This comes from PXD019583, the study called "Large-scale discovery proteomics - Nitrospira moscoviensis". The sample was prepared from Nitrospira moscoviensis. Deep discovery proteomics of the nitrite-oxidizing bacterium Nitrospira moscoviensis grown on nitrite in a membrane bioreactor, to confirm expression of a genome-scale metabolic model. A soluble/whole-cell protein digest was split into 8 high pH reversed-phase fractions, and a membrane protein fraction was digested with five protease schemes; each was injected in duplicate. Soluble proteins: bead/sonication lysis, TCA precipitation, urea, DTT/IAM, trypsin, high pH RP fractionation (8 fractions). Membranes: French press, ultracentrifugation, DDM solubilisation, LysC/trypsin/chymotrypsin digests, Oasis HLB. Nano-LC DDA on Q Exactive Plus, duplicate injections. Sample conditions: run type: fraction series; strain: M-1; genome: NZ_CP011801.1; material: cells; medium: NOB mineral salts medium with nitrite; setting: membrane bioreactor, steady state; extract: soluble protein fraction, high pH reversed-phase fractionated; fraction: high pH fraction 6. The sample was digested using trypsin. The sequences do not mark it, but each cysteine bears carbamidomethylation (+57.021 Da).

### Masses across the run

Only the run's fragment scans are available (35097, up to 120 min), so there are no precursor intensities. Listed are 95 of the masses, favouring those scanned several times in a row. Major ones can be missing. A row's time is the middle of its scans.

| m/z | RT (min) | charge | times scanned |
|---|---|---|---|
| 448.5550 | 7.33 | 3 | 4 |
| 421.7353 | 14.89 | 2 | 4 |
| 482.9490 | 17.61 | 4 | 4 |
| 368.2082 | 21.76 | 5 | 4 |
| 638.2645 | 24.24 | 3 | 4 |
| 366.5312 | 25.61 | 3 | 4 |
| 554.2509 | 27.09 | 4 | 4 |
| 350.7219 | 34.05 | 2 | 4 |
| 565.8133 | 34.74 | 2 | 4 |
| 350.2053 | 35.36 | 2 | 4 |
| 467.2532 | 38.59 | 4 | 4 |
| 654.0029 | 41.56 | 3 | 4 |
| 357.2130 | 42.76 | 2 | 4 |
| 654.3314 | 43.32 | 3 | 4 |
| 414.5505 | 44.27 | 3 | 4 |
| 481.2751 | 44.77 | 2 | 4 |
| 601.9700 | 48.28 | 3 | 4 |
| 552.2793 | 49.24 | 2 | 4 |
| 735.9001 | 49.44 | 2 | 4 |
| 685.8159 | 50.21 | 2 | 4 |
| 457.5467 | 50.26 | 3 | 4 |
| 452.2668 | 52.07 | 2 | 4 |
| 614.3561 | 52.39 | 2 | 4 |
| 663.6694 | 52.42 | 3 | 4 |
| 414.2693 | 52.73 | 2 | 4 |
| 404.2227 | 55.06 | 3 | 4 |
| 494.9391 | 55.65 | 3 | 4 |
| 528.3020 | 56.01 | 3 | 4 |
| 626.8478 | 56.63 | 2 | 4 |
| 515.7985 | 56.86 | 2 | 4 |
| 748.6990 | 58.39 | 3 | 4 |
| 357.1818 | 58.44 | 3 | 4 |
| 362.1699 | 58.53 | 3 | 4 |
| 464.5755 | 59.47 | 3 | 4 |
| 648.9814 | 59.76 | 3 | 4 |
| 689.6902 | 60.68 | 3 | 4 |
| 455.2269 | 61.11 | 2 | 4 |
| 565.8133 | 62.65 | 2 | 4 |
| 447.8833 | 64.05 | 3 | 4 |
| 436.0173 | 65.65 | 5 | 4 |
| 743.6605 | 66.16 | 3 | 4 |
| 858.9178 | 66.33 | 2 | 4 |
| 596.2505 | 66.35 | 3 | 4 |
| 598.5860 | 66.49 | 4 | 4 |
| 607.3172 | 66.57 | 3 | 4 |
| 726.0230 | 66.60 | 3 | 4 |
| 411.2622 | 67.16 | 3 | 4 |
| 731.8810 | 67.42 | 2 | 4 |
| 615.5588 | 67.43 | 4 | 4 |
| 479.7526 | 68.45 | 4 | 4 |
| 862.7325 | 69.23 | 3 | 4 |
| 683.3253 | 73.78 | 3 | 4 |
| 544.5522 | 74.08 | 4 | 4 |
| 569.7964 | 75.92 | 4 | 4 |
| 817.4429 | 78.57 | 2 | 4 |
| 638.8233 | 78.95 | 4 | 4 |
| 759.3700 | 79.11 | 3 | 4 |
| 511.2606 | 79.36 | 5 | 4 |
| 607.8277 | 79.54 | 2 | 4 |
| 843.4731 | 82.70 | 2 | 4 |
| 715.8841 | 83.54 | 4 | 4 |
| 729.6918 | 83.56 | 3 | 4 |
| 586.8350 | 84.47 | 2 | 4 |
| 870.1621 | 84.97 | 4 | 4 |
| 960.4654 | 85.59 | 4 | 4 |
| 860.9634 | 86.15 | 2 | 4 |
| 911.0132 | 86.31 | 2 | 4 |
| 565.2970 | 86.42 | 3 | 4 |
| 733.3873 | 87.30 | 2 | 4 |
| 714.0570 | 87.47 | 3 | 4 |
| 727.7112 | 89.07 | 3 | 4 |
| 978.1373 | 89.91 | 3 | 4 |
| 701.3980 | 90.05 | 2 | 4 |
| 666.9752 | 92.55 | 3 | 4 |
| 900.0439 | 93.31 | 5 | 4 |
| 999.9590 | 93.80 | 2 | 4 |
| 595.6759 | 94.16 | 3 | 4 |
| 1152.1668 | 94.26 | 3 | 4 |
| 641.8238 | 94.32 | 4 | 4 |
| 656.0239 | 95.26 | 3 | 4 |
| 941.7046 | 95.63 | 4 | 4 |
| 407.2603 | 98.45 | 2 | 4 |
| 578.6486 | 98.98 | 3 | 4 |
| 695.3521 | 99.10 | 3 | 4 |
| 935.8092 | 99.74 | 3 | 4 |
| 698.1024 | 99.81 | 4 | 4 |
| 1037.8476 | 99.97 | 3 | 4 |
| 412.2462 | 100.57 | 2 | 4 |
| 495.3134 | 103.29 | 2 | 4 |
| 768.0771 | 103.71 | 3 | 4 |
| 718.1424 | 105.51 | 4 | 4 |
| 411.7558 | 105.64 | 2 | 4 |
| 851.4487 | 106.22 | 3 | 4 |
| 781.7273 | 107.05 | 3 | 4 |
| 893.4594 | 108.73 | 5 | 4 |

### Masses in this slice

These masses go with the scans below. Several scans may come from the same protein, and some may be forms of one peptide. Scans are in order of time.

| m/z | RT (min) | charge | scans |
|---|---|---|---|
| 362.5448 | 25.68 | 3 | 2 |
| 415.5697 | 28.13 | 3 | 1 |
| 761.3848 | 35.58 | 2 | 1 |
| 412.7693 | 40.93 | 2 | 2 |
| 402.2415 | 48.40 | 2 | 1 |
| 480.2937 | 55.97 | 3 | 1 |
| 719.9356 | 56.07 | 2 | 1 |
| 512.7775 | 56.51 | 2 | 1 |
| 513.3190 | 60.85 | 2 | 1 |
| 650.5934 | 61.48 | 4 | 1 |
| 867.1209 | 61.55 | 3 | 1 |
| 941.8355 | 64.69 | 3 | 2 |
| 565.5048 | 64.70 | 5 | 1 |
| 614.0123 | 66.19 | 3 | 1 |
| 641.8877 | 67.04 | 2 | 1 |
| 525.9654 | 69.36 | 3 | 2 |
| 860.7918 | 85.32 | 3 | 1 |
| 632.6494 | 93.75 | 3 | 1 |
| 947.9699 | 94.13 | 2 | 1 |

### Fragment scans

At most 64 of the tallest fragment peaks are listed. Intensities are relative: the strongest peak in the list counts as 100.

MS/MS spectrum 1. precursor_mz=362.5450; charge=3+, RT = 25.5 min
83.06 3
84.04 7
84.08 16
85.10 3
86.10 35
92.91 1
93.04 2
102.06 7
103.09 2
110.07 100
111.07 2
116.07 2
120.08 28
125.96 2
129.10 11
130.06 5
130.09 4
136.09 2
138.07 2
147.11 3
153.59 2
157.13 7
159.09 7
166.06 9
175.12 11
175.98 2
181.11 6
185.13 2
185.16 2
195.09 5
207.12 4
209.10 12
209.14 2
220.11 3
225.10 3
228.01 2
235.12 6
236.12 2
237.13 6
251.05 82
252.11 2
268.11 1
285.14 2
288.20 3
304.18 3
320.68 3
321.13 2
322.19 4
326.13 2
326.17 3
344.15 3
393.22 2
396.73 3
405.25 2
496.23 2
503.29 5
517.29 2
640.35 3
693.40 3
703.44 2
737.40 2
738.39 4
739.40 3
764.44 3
Explained peaks: none made
First choice: no peptide assigned

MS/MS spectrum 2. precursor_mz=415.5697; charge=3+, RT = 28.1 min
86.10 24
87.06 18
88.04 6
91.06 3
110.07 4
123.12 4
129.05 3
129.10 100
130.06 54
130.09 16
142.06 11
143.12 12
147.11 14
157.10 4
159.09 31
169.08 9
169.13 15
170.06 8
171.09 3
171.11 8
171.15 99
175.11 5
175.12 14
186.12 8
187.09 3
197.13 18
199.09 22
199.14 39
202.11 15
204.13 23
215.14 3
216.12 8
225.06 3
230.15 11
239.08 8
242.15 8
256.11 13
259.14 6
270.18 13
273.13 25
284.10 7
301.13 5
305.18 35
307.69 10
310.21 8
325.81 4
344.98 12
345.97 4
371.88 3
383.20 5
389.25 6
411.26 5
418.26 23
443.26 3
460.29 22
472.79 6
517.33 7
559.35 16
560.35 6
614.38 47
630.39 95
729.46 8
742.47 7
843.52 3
Explained peaks:
129.10 → y1-H2O
614.38 → y6
305.18 → y3
159.09 → imm(W)
273.13 → a2
86.10 → imm(L/I)
204.13 → y2
418.26 → y4
87.06 → a1
130.09 → y1-NH3
147.11 → y1
307.69 → y6^2+
186.12 → y2-H2O
310.21 → PVI internal
284.10 → b2-NH3
517.33 → y5
742.47 → y7
472.79 → y9^2+
411.26 → PVIT internal
301.13 → b2
843.52 → y8
First choice: NWTTKPVITGK
Assignment confidence: 98%
From: YhdP central domain-containing protein (NITMOv2_3250, A0A0K2GFA7)
Likely co-fragmented peptide: VVAVALTR/2 at m/z 414.77, with y1 175.12, b2 199.14, b3 270.18, y3 389.25, y4 460.29, y5 559.35, y6 630.39, y7 729.46

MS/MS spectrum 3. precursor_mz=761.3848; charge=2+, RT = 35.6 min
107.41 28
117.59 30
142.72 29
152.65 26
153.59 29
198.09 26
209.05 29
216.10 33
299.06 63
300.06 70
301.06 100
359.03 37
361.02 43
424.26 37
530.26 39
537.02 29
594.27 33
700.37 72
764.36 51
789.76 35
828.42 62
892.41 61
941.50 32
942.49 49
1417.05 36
Explained peaks:
700.37 → y7-CH4SO
892.41 → y8
764.36 → y7
594.27 → y5
First choice: LTNTSIQGISGQM(ox)R
Assignment confidence: 60%
Alternative assignments: anything else (prob. 40%)
From: YhdP central domain-containing protein (NITMOv2_3250, A0A0K2GFA7), if the peptide is right

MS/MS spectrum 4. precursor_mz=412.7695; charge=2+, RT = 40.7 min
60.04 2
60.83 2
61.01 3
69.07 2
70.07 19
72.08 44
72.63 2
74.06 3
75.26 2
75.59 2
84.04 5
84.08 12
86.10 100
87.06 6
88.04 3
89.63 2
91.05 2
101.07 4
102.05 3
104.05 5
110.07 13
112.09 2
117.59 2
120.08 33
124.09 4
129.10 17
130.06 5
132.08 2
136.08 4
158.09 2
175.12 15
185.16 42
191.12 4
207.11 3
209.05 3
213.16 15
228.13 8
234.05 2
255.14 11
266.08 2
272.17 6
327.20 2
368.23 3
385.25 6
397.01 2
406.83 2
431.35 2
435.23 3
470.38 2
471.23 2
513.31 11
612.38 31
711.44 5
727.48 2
Explained peaks:
86.10 → imm(L/I)
72.08 → imm(V)
185.16 → a2
612.38 → y5
70.07 → imm(P)
175.12 → y1
213.16 → b2
255.14 → y2-NH3
513.31 → y4
228.13 → VQ internal
385.25 → y3
272.17 → y2
711.44 → y6
84.04 → imm(Q-NH3)
101.07 → imm(Q)
368.23 → y3-NH3
158.09 → y1-NH3
112.09 → imm(R-NH3)
327.20 → VVQ internal
First choice: IVVQLPR
Assignment confidence: 99%
From: YhdP central domain-containing protein (NITMOv2_3250, A0A0K2GFA7)

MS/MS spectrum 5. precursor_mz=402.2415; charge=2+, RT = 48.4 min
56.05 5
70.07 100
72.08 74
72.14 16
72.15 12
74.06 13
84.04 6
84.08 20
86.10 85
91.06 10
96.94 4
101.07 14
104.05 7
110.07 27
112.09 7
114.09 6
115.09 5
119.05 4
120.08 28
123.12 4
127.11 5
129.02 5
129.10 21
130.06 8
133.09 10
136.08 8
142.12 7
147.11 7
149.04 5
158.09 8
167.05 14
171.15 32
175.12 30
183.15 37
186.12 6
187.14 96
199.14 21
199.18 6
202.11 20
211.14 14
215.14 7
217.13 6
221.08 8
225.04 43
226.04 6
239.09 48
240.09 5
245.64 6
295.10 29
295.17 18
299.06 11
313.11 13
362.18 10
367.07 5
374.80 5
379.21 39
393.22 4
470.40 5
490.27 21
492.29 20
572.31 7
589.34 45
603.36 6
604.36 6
Explained peaks:
70.07 → imm(P)
187.14 → a2
86.10 → imm(L/I)
589.34 → y5
379.21 → y3
183.15 → IP-CO internal
175.12 → y1
120.08 → imm(F)
492.29 → y4
295.17 → y5^2+
211.14 → IP internal
74.06 → a1
362.18 → y3-NH3
158.09 → y1-NH3
112.09 → imm(R-NH3)
572.31 → y5-NH3
215.14 → b2
First choice: TIPLFGR
Assignment confidence: 95%
From: YhdP central domain-containing protein (NITMOv2_3250, A0A0K2GFA7)

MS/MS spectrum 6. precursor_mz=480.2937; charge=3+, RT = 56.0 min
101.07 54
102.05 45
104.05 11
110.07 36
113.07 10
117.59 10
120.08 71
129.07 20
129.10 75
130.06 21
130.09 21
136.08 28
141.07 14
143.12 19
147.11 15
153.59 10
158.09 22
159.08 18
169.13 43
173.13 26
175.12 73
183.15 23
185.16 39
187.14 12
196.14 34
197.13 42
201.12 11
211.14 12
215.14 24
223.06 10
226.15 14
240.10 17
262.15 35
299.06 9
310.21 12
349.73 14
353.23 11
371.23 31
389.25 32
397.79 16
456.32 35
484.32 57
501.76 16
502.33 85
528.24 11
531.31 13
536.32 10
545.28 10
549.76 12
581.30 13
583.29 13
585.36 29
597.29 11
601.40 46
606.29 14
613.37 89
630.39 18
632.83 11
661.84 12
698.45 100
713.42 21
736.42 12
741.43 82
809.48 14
Explained peaks:
698.45 → y6
613.37 → b5
502.33 → y4
741.43 → b6
175.12 → y1
484.32 → b4
101.07 → imm(Q)
601.40 → y5
102.05 → imm(E)
456.32 → a4
389.25 → y3
371.23 → b3
585.36 → a5
158.09 → y1-NH3
713.42 → a6
349.73 → y6^2+
809.48 → y7-NH3
310.21 → PVL internal
353.23 → b3-H2O
First choice: RLTIEQPVLTLR
Assignment confidence: 99%
From: YhdP central domain-containing protein (NITMOv2_3250, A0A0K2GFA7)

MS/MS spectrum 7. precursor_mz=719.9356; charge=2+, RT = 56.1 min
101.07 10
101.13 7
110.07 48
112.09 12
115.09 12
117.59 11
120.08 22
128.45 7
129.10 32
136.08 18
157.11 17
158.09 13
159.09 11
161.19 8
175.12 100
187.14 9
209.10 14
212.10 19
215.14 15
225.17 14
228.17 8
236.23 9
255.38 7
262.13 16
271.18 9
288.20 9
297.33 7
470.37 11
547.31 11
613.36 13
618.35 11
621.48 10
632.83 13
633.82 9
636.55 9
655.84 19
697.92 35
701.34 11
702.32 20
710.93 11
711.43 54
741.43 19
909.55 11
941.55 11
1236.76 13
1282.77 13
Explained peaks:
175.12 → y1
711.43 → parent-NH3^2+
157.11 → y1-H2O
613.36 → b5
158.09 → y1-NH3
1282.77 → y11
112.09 → imm(R-NH3)
710.93 → parent-H2O^2+
101.07 → imm(Q)
271.18 → y2-NH3
288.20 → y2
First choice: RLTIEQPVLTLR
Assignment confidence: 90%
From: YhdP central domain-containing protein (NITMOv2_3250, A0A0K2GFA7)

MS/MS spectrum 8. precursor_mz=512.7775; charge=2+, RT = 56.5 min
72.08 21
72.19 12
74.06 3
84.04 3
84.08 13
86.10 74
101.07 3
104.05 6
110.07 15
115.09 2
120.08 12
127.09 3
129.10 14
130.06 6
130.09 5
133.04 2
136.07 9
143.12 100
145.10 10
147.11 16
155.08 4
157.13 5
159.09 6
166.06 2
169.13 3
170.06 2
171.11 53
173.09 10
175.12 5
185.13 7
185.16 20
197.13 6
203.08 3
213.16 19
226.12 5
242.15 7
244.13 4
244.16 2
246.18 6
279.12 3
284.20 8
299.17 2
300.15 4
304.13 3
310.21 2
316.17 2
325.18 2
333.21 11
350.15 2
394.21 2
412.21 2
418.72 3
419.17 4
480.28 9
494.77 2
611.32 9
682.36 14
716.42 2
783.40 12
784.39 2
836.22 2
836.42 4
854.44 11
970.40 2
Explained peaks:
143.12 → a2
86.10 → imm(L/I)
171.11 → b2
72.08 → imm(V)
147.11 → y1
129.10 → y1-H2O
682.36 → y6
84.08 → imm(K-NH3)
120.08 → imm(F)
783.40 → y7
854.44 → y8
333.21 → y3
145.10 → AT-CO internal
173.09 → AT internal
611.32 → y5
480.28 → y4
242.15 → b3
185.13 → LA internal
104.05 → imm(M)
246.18 → y2
130.09 → y1-NH3
226.12 → ATA-H2O internal
157.13 → LA-CO internal
155.08 → AT-H2O internal
244.13 → ATA internal
304.13 → TAM internal
74.06 → imm(T)
279.12 → MF internal
418.72 → y8-H2O^2+
203.08 → AM internal
350.15 → AMF internal
325.18 → b4-H2O
First choice: GLATAMFSVK
Assignment confidence: 99%
From: YhdP central domain-containing protein (NITMOv2_3250, A0A0K2GFA7)

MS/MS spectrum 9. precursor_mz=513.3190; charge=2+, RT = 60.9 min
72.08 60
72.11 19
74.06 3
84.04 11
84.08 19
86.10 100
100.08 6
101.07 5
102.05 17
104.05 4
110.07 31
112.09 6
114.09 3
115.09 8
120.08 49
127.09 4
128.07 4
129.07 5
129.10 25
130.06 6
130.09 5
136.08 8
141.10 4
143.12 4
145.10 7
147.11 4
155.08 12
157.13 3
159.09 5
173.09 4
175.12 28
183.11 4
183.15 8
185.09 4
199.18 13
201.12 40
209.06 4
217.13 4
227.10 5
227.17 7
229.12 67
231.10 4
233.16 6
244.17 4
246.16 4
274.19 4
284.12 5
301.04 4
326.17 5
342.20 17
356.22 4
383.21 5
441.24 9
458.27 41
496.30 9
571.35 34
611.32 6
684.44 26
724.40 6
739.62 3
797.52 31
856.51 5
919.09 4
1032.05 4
Explained peaks:
86.10 → imm(L/I)
229.12 → b2
72.08 → imm(V)
458.27 → y4
201.12 → a2
571.35 → y5
797.52 → y7
175.12 → y1
684.44 → y6
342.20 → b3
102.05 → imm(E)
199.18 → LI-CO internal
84.04 → imm(E-H2O)
441.24 → y4-NH3
227.17 → LI internal
112.09 → imm(R-NH3)
185.09 → PS internal
274.19 → y2
356.22 → ELI internal
First choice: VELILPSVR
Assignment confidence: 99%
From: YhdP central domain-containing protein (NITMOv2_3250, A0A0K2GFA7)

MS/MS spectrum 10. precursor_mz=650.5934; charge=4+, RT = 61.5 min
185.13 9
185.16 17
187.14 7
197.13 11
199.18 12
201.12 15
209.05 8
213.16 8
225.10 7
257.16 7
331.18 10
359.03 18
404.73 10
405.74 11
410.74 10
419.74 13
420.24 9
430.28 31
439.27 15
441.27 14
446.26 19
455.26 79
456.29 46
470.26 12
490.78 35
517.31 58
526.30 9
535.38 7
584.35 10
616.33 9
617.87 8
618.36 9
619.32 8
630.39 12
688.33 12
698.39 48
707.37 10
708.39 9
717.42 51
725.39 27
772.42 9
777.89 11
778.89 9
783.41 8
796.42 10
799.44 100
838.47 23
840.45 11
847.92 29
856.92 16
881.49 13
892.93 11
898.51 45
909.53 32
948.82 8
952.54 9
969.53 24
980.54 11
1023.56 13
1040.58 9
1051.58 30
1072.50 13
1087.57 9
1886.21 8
Explained peaks:
517.31 → y5
717.42 → y7
430.28 → y4
847.92 → b18-H2O^2+
856.92 → b18^2+
630.39 → y6
777.89 → b16^2+
257.16 → y2-NH3
First choice: GLAELHVSAAHPGEQGASAVSLSGVVR
Assignment confidence: 60%
Alternative assignments: anything else (prob. 40%)
From: YhdP central domain-containing protein (NITMOv2_3250, A0A0K2GFA7), if the peptide is right
Likely co-fragmented peptide: ETGRIPALAAAVTNQPAIR/3 at m/z 650.37, with y4 456.29, y5 584.35, y6 698.39, b7 725.39, y7 799.44, b8 838.47, y8 898.51, b10 980.54, y10 1040.58, b11 1051.58

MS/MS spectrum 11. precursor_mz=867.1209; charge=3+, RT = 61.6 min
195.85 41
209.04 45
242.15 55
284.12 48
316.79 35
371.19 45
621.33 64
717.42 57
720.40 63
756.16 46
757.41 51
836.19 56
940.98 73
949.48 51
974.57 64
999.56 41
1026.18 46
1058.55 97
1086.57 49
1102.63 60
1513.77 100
Explained peaks:
1513.77 → y16
1058.55 → y22^2+
974.57 → y10
621.33 → b6
720.40 → b7
1102.63 → y12
717.42 → y7
242.15 → b3
757.41 → y16^2+
1086.57 → b11
284.12 → PGE internal
371.19 → b4
First choice: GLAELHVSAAHPGEQGASAVSLSGVVR
Assignment confidence: 90%
From: YhdP central domain-containing protein (NITMOv2_3250, A0A0K2GFA7)

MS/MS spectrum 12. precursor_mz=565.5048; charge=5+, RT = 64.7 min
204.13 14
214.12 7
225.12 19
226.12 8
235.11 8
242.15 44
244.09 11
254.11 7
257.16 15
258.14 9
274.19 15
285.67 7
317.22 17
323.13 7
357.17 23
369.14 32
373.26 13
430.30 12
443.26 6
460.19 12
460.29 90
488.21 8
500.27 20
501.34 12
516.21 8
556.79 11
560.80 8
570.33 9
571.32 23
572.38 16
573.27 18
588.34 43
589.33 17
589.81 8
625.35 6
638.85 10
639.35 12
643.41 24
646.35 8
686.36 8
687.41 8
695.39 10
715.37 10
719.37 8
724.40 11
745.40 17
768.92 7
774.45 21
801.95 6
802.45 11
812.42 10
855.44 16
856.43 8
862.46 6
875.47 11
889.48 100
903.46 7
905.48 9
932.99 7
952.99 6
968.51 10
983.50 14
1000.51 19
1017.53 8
Explained peaks:
460.29 → y4
588.34 → y5
369.14 → b4-H2O
571.32 → y5-NH3
257.16 → y2-NH3
274.19 → y2
373.26 → y3
570.33 → y5-H2O
687.41 → y6
516.21 → b5-H2O
903.46 → b17-H2O^2+
285.67 → y5-H2O^2+
254.11 → b3-H2O
952.99 → b18-H2O^2+
First choice: EAADFLGPRPVPEHLHGVVNVQSVVR picked at isotope +1
Assignment confidence: 55%
Alternative assignments: anything else (prob. 45%)
From: YhdP central domain-containing protein (NITMOv2_3250, A0A0K2GFA7), if the peptide is right

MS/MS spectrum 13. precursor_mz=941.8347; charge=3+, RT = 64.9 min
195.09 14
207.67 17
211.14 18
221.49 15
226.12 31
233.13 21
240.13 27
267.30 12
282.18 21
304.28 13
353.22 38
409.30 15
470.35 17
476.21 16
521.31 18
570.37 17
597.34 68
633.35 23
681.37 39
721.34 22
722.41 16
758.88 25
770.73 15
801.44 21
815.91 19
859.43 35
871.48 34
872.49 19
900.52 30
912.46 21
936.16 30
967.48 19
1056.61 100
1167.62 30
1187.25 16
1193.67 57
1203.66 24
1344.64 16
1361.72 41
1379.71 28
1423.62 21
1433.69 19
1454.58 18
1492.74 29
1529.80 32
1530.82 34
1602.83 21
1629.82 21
Explained peaks:
1056.61 → y10
597.34 → y11^2+
1193.67 → y11
900.52 → y8
758.88 → b14^2+
912.46 → b17^2+
1629.82 → b15
722.41 → y13^2+
First choice: EAADFLGPRPVPEHLHGVVNVQSVVR picked at isotope +1
Assignment confidence: 60%
Alternative assignments: anything else (prob. 40%)
From: YhdP central domain-containing protein (NITMOv2_3250, A0A0K2GFA7), if the peptide is right

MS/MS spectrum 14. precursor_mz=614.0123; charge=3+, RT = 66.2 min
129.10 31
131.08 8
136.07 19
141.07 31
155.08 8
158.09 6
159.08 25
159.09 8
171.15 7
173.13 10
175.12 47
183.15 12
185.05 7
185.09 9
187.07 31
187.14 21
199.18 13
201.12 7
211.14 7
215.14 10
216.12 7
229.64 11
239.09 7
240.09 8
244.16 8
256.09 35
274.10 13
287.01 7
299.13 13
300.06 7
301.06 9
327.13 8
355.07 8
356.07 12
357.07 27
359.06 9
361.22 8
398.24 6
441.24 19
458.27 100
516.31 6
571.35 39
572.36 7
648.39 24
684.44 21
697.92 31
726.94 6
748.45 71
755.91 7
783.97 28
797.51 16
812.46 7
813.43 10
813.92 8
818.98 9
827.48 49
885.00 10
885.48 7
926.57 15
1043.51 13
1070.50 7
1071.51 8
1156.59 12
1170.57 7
Relative to scan 9, this peptide measures about 814.39 Da heavier. The peaks in common include that scan's y1, y4, y5, y6 and y7. Shifted by that mass: that scan's b2 to 1043.51 (b10 here), b3 to 1156.59 (b11 here).
Explained peaks:
458.27 → y4
748.45 → y13^2+
827.48 → y15^2+
175.12 → y1
571.35 → y5
256.09 → b3-H2O
697.92 → y12^2+
187.07 → b2
783.97 → y14^2+
159.08 → a2
648.39 → y11^2+
684.44 → y6
441.24 → y4-NH3
797.51 → y7
926.57 → y8
1043.51 → b10
274.10 → b3
1156.59 → b11
183.15 → LP-CO internal
229.64 → y4^2+
885.00 → y16^2+
173.13 → TV-CO internal
185.09 → PS internal
361.22 → y3
327.13 → b4-H2O
211.14 → LP internal
201.12 → TV internal
158.09 → y1-NH3
First choice: ADSATVNRVELILPSVR
Assignment confidence: 99%
From: YhdP central domain-containing protein (NITMOv2_3250, A0A0K2GFA7)

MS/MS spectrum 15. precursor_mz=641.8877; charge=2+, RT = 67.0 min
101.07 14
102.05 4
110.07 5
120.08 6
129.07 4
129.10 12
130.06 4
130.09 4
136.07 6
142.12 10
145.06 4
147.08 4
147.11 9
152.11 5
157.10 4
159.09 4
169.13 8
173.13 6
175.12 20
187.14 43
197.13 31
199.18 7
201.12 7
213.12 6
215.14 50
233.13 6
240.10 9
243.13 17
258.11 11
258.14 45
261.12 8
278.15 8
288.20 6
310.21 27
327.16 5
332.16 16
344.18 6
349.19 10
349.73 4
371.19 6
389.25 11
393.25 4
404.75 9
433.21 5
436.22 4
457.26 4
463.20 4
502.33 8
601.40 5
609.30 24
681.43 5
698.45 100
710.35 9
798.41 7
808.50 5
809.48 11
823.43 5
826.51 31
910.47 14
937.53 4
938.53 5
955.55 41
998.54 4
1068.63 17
Compared with scan 7, the neutral mass is about 156.10 Da lighter. Shared peaks include scan 7's y1 and y2. Moved by the same mass: scan 7's b5 to 457.26 (b4 here).
Explained peaks:
698.45 → y6
215.14 → b2
187.14 → a2
955.55 → y8
197.13 → b2-H2O
826.51 → y7
310.21 → b3-H2O
175.12 → y1
1068.63 → y9
243.13 → IE internal
101.07 → imm(Q)
389.25 → y3
809.48 → y7-NH3
258.11 → EQ internal
240.10 → EQ-H2O internal
404.75 → y7-H2O^2+
502.33 → y4
371.19 → IEQ internal
344.18 → TIE internal
288.20 → y2
808.50 → y7-H2O
681.43 → y6-NH3
601.40 → y5
938.53 → y8-NH3
937.53 → y8-H2O
349.73 → y6^2+
457.26 → b4
102.05 → imm(E)
First choice: LTIEQPVLTLR
Assignment confidence: 99%
From: YhdP central domain-containing protein (NITMOv2_3250, A0A0K2GFA7)
Likely co-fragmented peptide: SGLISITPYAMK/2 at m/z 640.85, with b2 145.06, y1 147.11, b3 258.14, y2 278.15, y3 349.19, y5 609.30, y6 710.35, y7 823.43, y8 910.47

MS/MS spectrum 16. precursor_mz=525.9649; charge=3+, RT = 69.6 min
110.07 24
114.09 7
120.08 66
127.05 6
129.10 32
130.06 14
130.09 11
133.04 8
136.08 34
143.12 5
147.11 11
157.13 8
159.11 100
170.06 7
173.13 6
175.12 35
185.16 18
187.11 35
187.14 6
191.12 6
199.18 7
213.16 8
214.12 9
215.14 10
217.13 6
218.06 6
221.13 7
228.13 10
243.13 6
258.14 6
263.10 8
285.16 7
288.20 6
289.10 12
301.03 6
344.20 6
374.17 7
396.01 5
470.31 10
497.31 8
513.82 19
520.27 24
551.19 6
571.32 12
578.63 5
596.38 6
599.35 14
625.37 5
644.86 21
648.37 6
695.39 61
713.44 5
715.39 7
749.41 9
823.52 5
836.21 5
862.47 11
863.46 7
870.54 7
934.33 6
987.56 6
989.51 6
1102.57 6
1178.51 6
Explained peaks:
159.11 → a2
120.08 → imm(F)
695.39 → y12^2+
187.11 → b2
175.12 → y1
644.86 → y11^2+
513.82 → y9^2+
263.10 → FD internal
870.54 → y8
288.20 → y2
First choice: SVTFDRVEAGLLIR
Assignment confidence: 90%
From: YhdP central domain-containing protein (NITMOv2_3250, A0A0K2GFA7)

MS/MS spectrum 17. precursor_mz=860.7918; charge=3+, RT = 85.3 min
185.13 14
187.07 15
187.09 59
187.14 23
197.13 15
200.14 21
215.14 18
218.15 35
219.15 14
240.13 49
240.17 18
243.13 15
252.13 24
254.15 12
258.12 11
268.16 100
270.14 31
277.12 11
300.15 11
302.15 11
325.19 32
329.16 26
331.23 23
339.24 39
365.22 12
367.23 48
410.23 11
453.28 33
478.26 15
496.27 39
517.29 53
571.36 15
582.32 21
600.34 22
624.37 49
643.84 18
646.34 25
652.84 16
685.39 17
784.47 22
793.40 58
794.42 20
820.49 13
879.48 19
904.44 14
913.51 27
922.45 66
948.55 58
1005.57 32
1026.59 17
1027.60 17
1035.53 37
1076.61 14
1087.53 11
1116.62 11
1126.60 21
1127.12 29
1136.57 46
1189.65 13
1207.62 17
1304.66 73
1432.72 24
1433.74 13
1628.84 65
Explained peaks:
268.16 → PGL internal
1304.66 → y12
922.45 → y8
1628.84 → y16
793.40 → y7
517.29 → y5
240.13 → APA internal
624.37 → PGLVEK internal
367.23 → PGLV internal
1136.57 → y10
496.27 → PGLVE internal
1035.53 → y9
218.15 → y2
325.19 → PVGA internal
270.14 → PAT internal
329.16 → b3
646.34 → y6
1432.72 → y14
252.13 → PAT-H2O internal
331.23 → y3
200.14 → y2-H2O
1126.60 → y22^2+
643.84 → y12-H2O^2+
1207.62 → y11
652.84 → y12^2+
904.44 → y8-H2O
254.15 → PVG internal
300.15 → GEL internal
First choice: AAWPGLVEKPVGAPATIEFEGELAK
Assignment confidence: 99%
From: YhdP central domain-containing protein (NITMOv2_3250, A0A0K2GFA7)

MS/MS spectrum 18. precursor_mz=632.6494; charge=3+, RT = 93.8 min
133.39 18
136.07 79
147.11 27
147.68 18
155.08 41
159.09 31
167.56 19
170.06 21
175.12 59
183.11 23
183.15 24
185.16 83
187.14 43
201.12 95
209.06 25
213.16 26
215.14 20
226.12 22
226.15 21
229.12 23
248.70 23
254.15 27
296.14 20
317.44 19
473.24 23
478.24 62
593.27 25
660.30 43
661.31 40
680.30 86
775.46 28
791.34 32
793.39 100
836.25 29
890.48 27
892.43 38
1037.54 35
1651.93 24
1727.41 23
Explained peaks:
793.39 → y7
680.30 → y6
185.16 → a2
136.07 → imm(Y)
478.24 → y4
175.12 → y1
254.15 → PGV internal
213.16 → b2
593.27 → y5
First choice: VIPGVAGYDMVLSDMTAR picked at isotope +1
Assignment confidence: 90%
From: YhdP central domain-containing protein (NITMOv2_3250, A0A0K2GFA7)

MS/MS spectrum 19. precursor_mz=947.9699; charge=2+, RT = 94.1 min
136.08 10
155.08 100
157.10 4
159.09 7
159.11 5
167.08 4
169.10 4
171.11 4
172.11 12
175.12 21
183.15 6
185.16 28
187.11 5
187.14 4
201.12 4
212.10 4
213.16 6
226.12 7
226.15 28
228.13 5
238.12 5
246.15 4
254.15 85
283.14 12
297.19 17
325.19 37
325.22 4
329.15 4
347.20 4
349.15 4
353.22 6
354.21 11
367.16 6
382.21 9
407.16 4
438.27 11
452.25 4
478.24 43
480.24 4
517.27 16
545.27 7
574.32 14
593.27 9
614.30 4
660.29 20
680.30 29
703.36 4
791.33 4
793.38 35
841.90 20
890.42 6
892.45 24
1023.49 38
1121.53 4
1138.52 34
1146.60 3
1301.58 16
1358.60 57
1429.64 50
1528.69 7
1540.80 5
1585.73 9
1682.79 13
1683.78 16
Explained peaks:
155.08 → PG internal
254.15 → PGV internal
1358.60 → y12
1429.64 → y13
478.24 → y4
1023.49 → y9
325.19 → PGVA internal
793.38 → y7
1138.52 → y10
680.30 → y6
185.16 → a2
892.45 → y8
175.12 → y1
841.90 → y16^2+
1301.58 → y11
1682.79 → y16
136.08 → imm(Y)
1585.73 → y15
382.21 → PGVAG internal
593.27 → y5
545.27 → PGVAGY internal
213.16 → b2
228.13 → GVA internal
157.10 → GV internal
347.20 → y3
201.12 → LS internal
246.15 → y2
171.11 → VA internal
407.16 → AGYD internal
First choice: VIPGVAGYDMVLSDMTAR
Assignment confidence: 99%
From: YhdP central domain-containing protein (NITMOv2_3250, A0A0K2GFA7)

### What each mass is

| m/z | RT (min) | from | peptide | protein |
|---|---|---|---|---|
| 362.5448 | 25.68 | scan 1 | unlabelled | - |
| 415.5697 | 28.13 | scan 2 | NWTTKPVITGK | YhdP central domain-containing protein (A0A0K2GFA7) |
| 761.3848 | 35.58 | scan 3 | LTNTSIQGISGQM(ox)R (uncertain) | YhdP central domain-containing protein (A0A0K2GFA7), if the peptide is right |
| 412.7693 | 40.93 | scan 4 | IVVQLPR | YhdP central domain-containing protein (A0A0K2GFA7) |
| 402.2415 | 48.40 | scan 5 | TIPLFGR | YhdP central domain-containing protein (A0A0K2GFA7) |
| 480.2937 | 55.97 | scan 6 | RLTIEQPVLTLR | YhdP central domain-containing protein (A0A0K2GFA7) |
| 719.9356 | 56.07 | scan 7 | RLTIEQPVLTLR | YhdP central domain-containing protein (A0A0K2GFA7) |
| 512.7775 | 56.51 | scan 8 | GLATAMFSVK | YhdP central domain-containing protein (A0A0K2GFA7) |
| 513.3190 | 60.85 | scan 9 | VELILPSVR | YhdP central domain-containing protein (A0A0K2GFA7) |
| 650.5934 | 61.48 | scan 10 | GLAELHVSAAHPGEQGASAVSLSGVVR (uncertain) | YhdP central domain-containing protein (A0A0K2GFA7), if the peptide is right |
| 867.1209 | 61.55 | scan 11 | GLAELHVSAAHPGEQGASAVSLSGVVR | YhdP central domain-containing protein (A0A0K2GFA7) |
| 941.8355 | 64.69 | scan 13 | EAADFLGPRPVPEHLHGVVNVQSVVR picked at isotope +1 (uncertain) | YhdP central domain-containing protein (A0A0K2GFA7), if the peptide is right |
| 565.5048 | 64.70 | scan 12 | EAADFLGPRPVPEHLHGVVNVQSVVR picked at isotope +1 (uncertain) | YhdP central domain-containing protein (A0A0K2GFA7), if the peptide is right |
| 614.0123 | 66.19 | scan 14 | ADSATVNRVELILPSVR | YhdP central domain-containing protein (A0A0K2GFA7) |
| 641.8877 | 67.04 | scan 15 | LTIEQPVLTLR | YhdP central domain-containing protein (A0A0K2GFA7) |
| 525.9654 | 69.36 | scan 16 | SVTFDRVEAGLLIR | YhdP central domain-containing protein (A0A0K2GFA7) |
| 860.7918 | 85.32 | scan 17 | AAWPGLVEKPVGAPATIEFEGELAK | YhdP central domain-containing protein (A0A0K2GFA7) |
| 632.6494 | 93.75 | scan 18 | VIPGVAGYDMVLSDMTAR picked at isotope +1 | YhdP central domain-containing protein (A0A0K2GFA7) |
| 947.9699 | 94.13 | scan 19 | VIPGVAGYDMVLSDMTAR | YhdP central domain-containing protein (A0A0K2GFA7) |

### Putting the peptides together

- Scans 2, 4, 5, 6, 7, 8, 9, 11, 14, 15, 16, 17, 18 and 19: 12 peptides of YhdP central domain-containing protein (NITMOv2_3250, A0A0K2GFA7). These scans cover residues 105-116, 172-185, 189-215, 276-293, 617-658, 775-785, 866-872, 1033-1039 and 1047-1056 of its 1119 residues. Scans 3, 10, 12 and 13 may belong here too.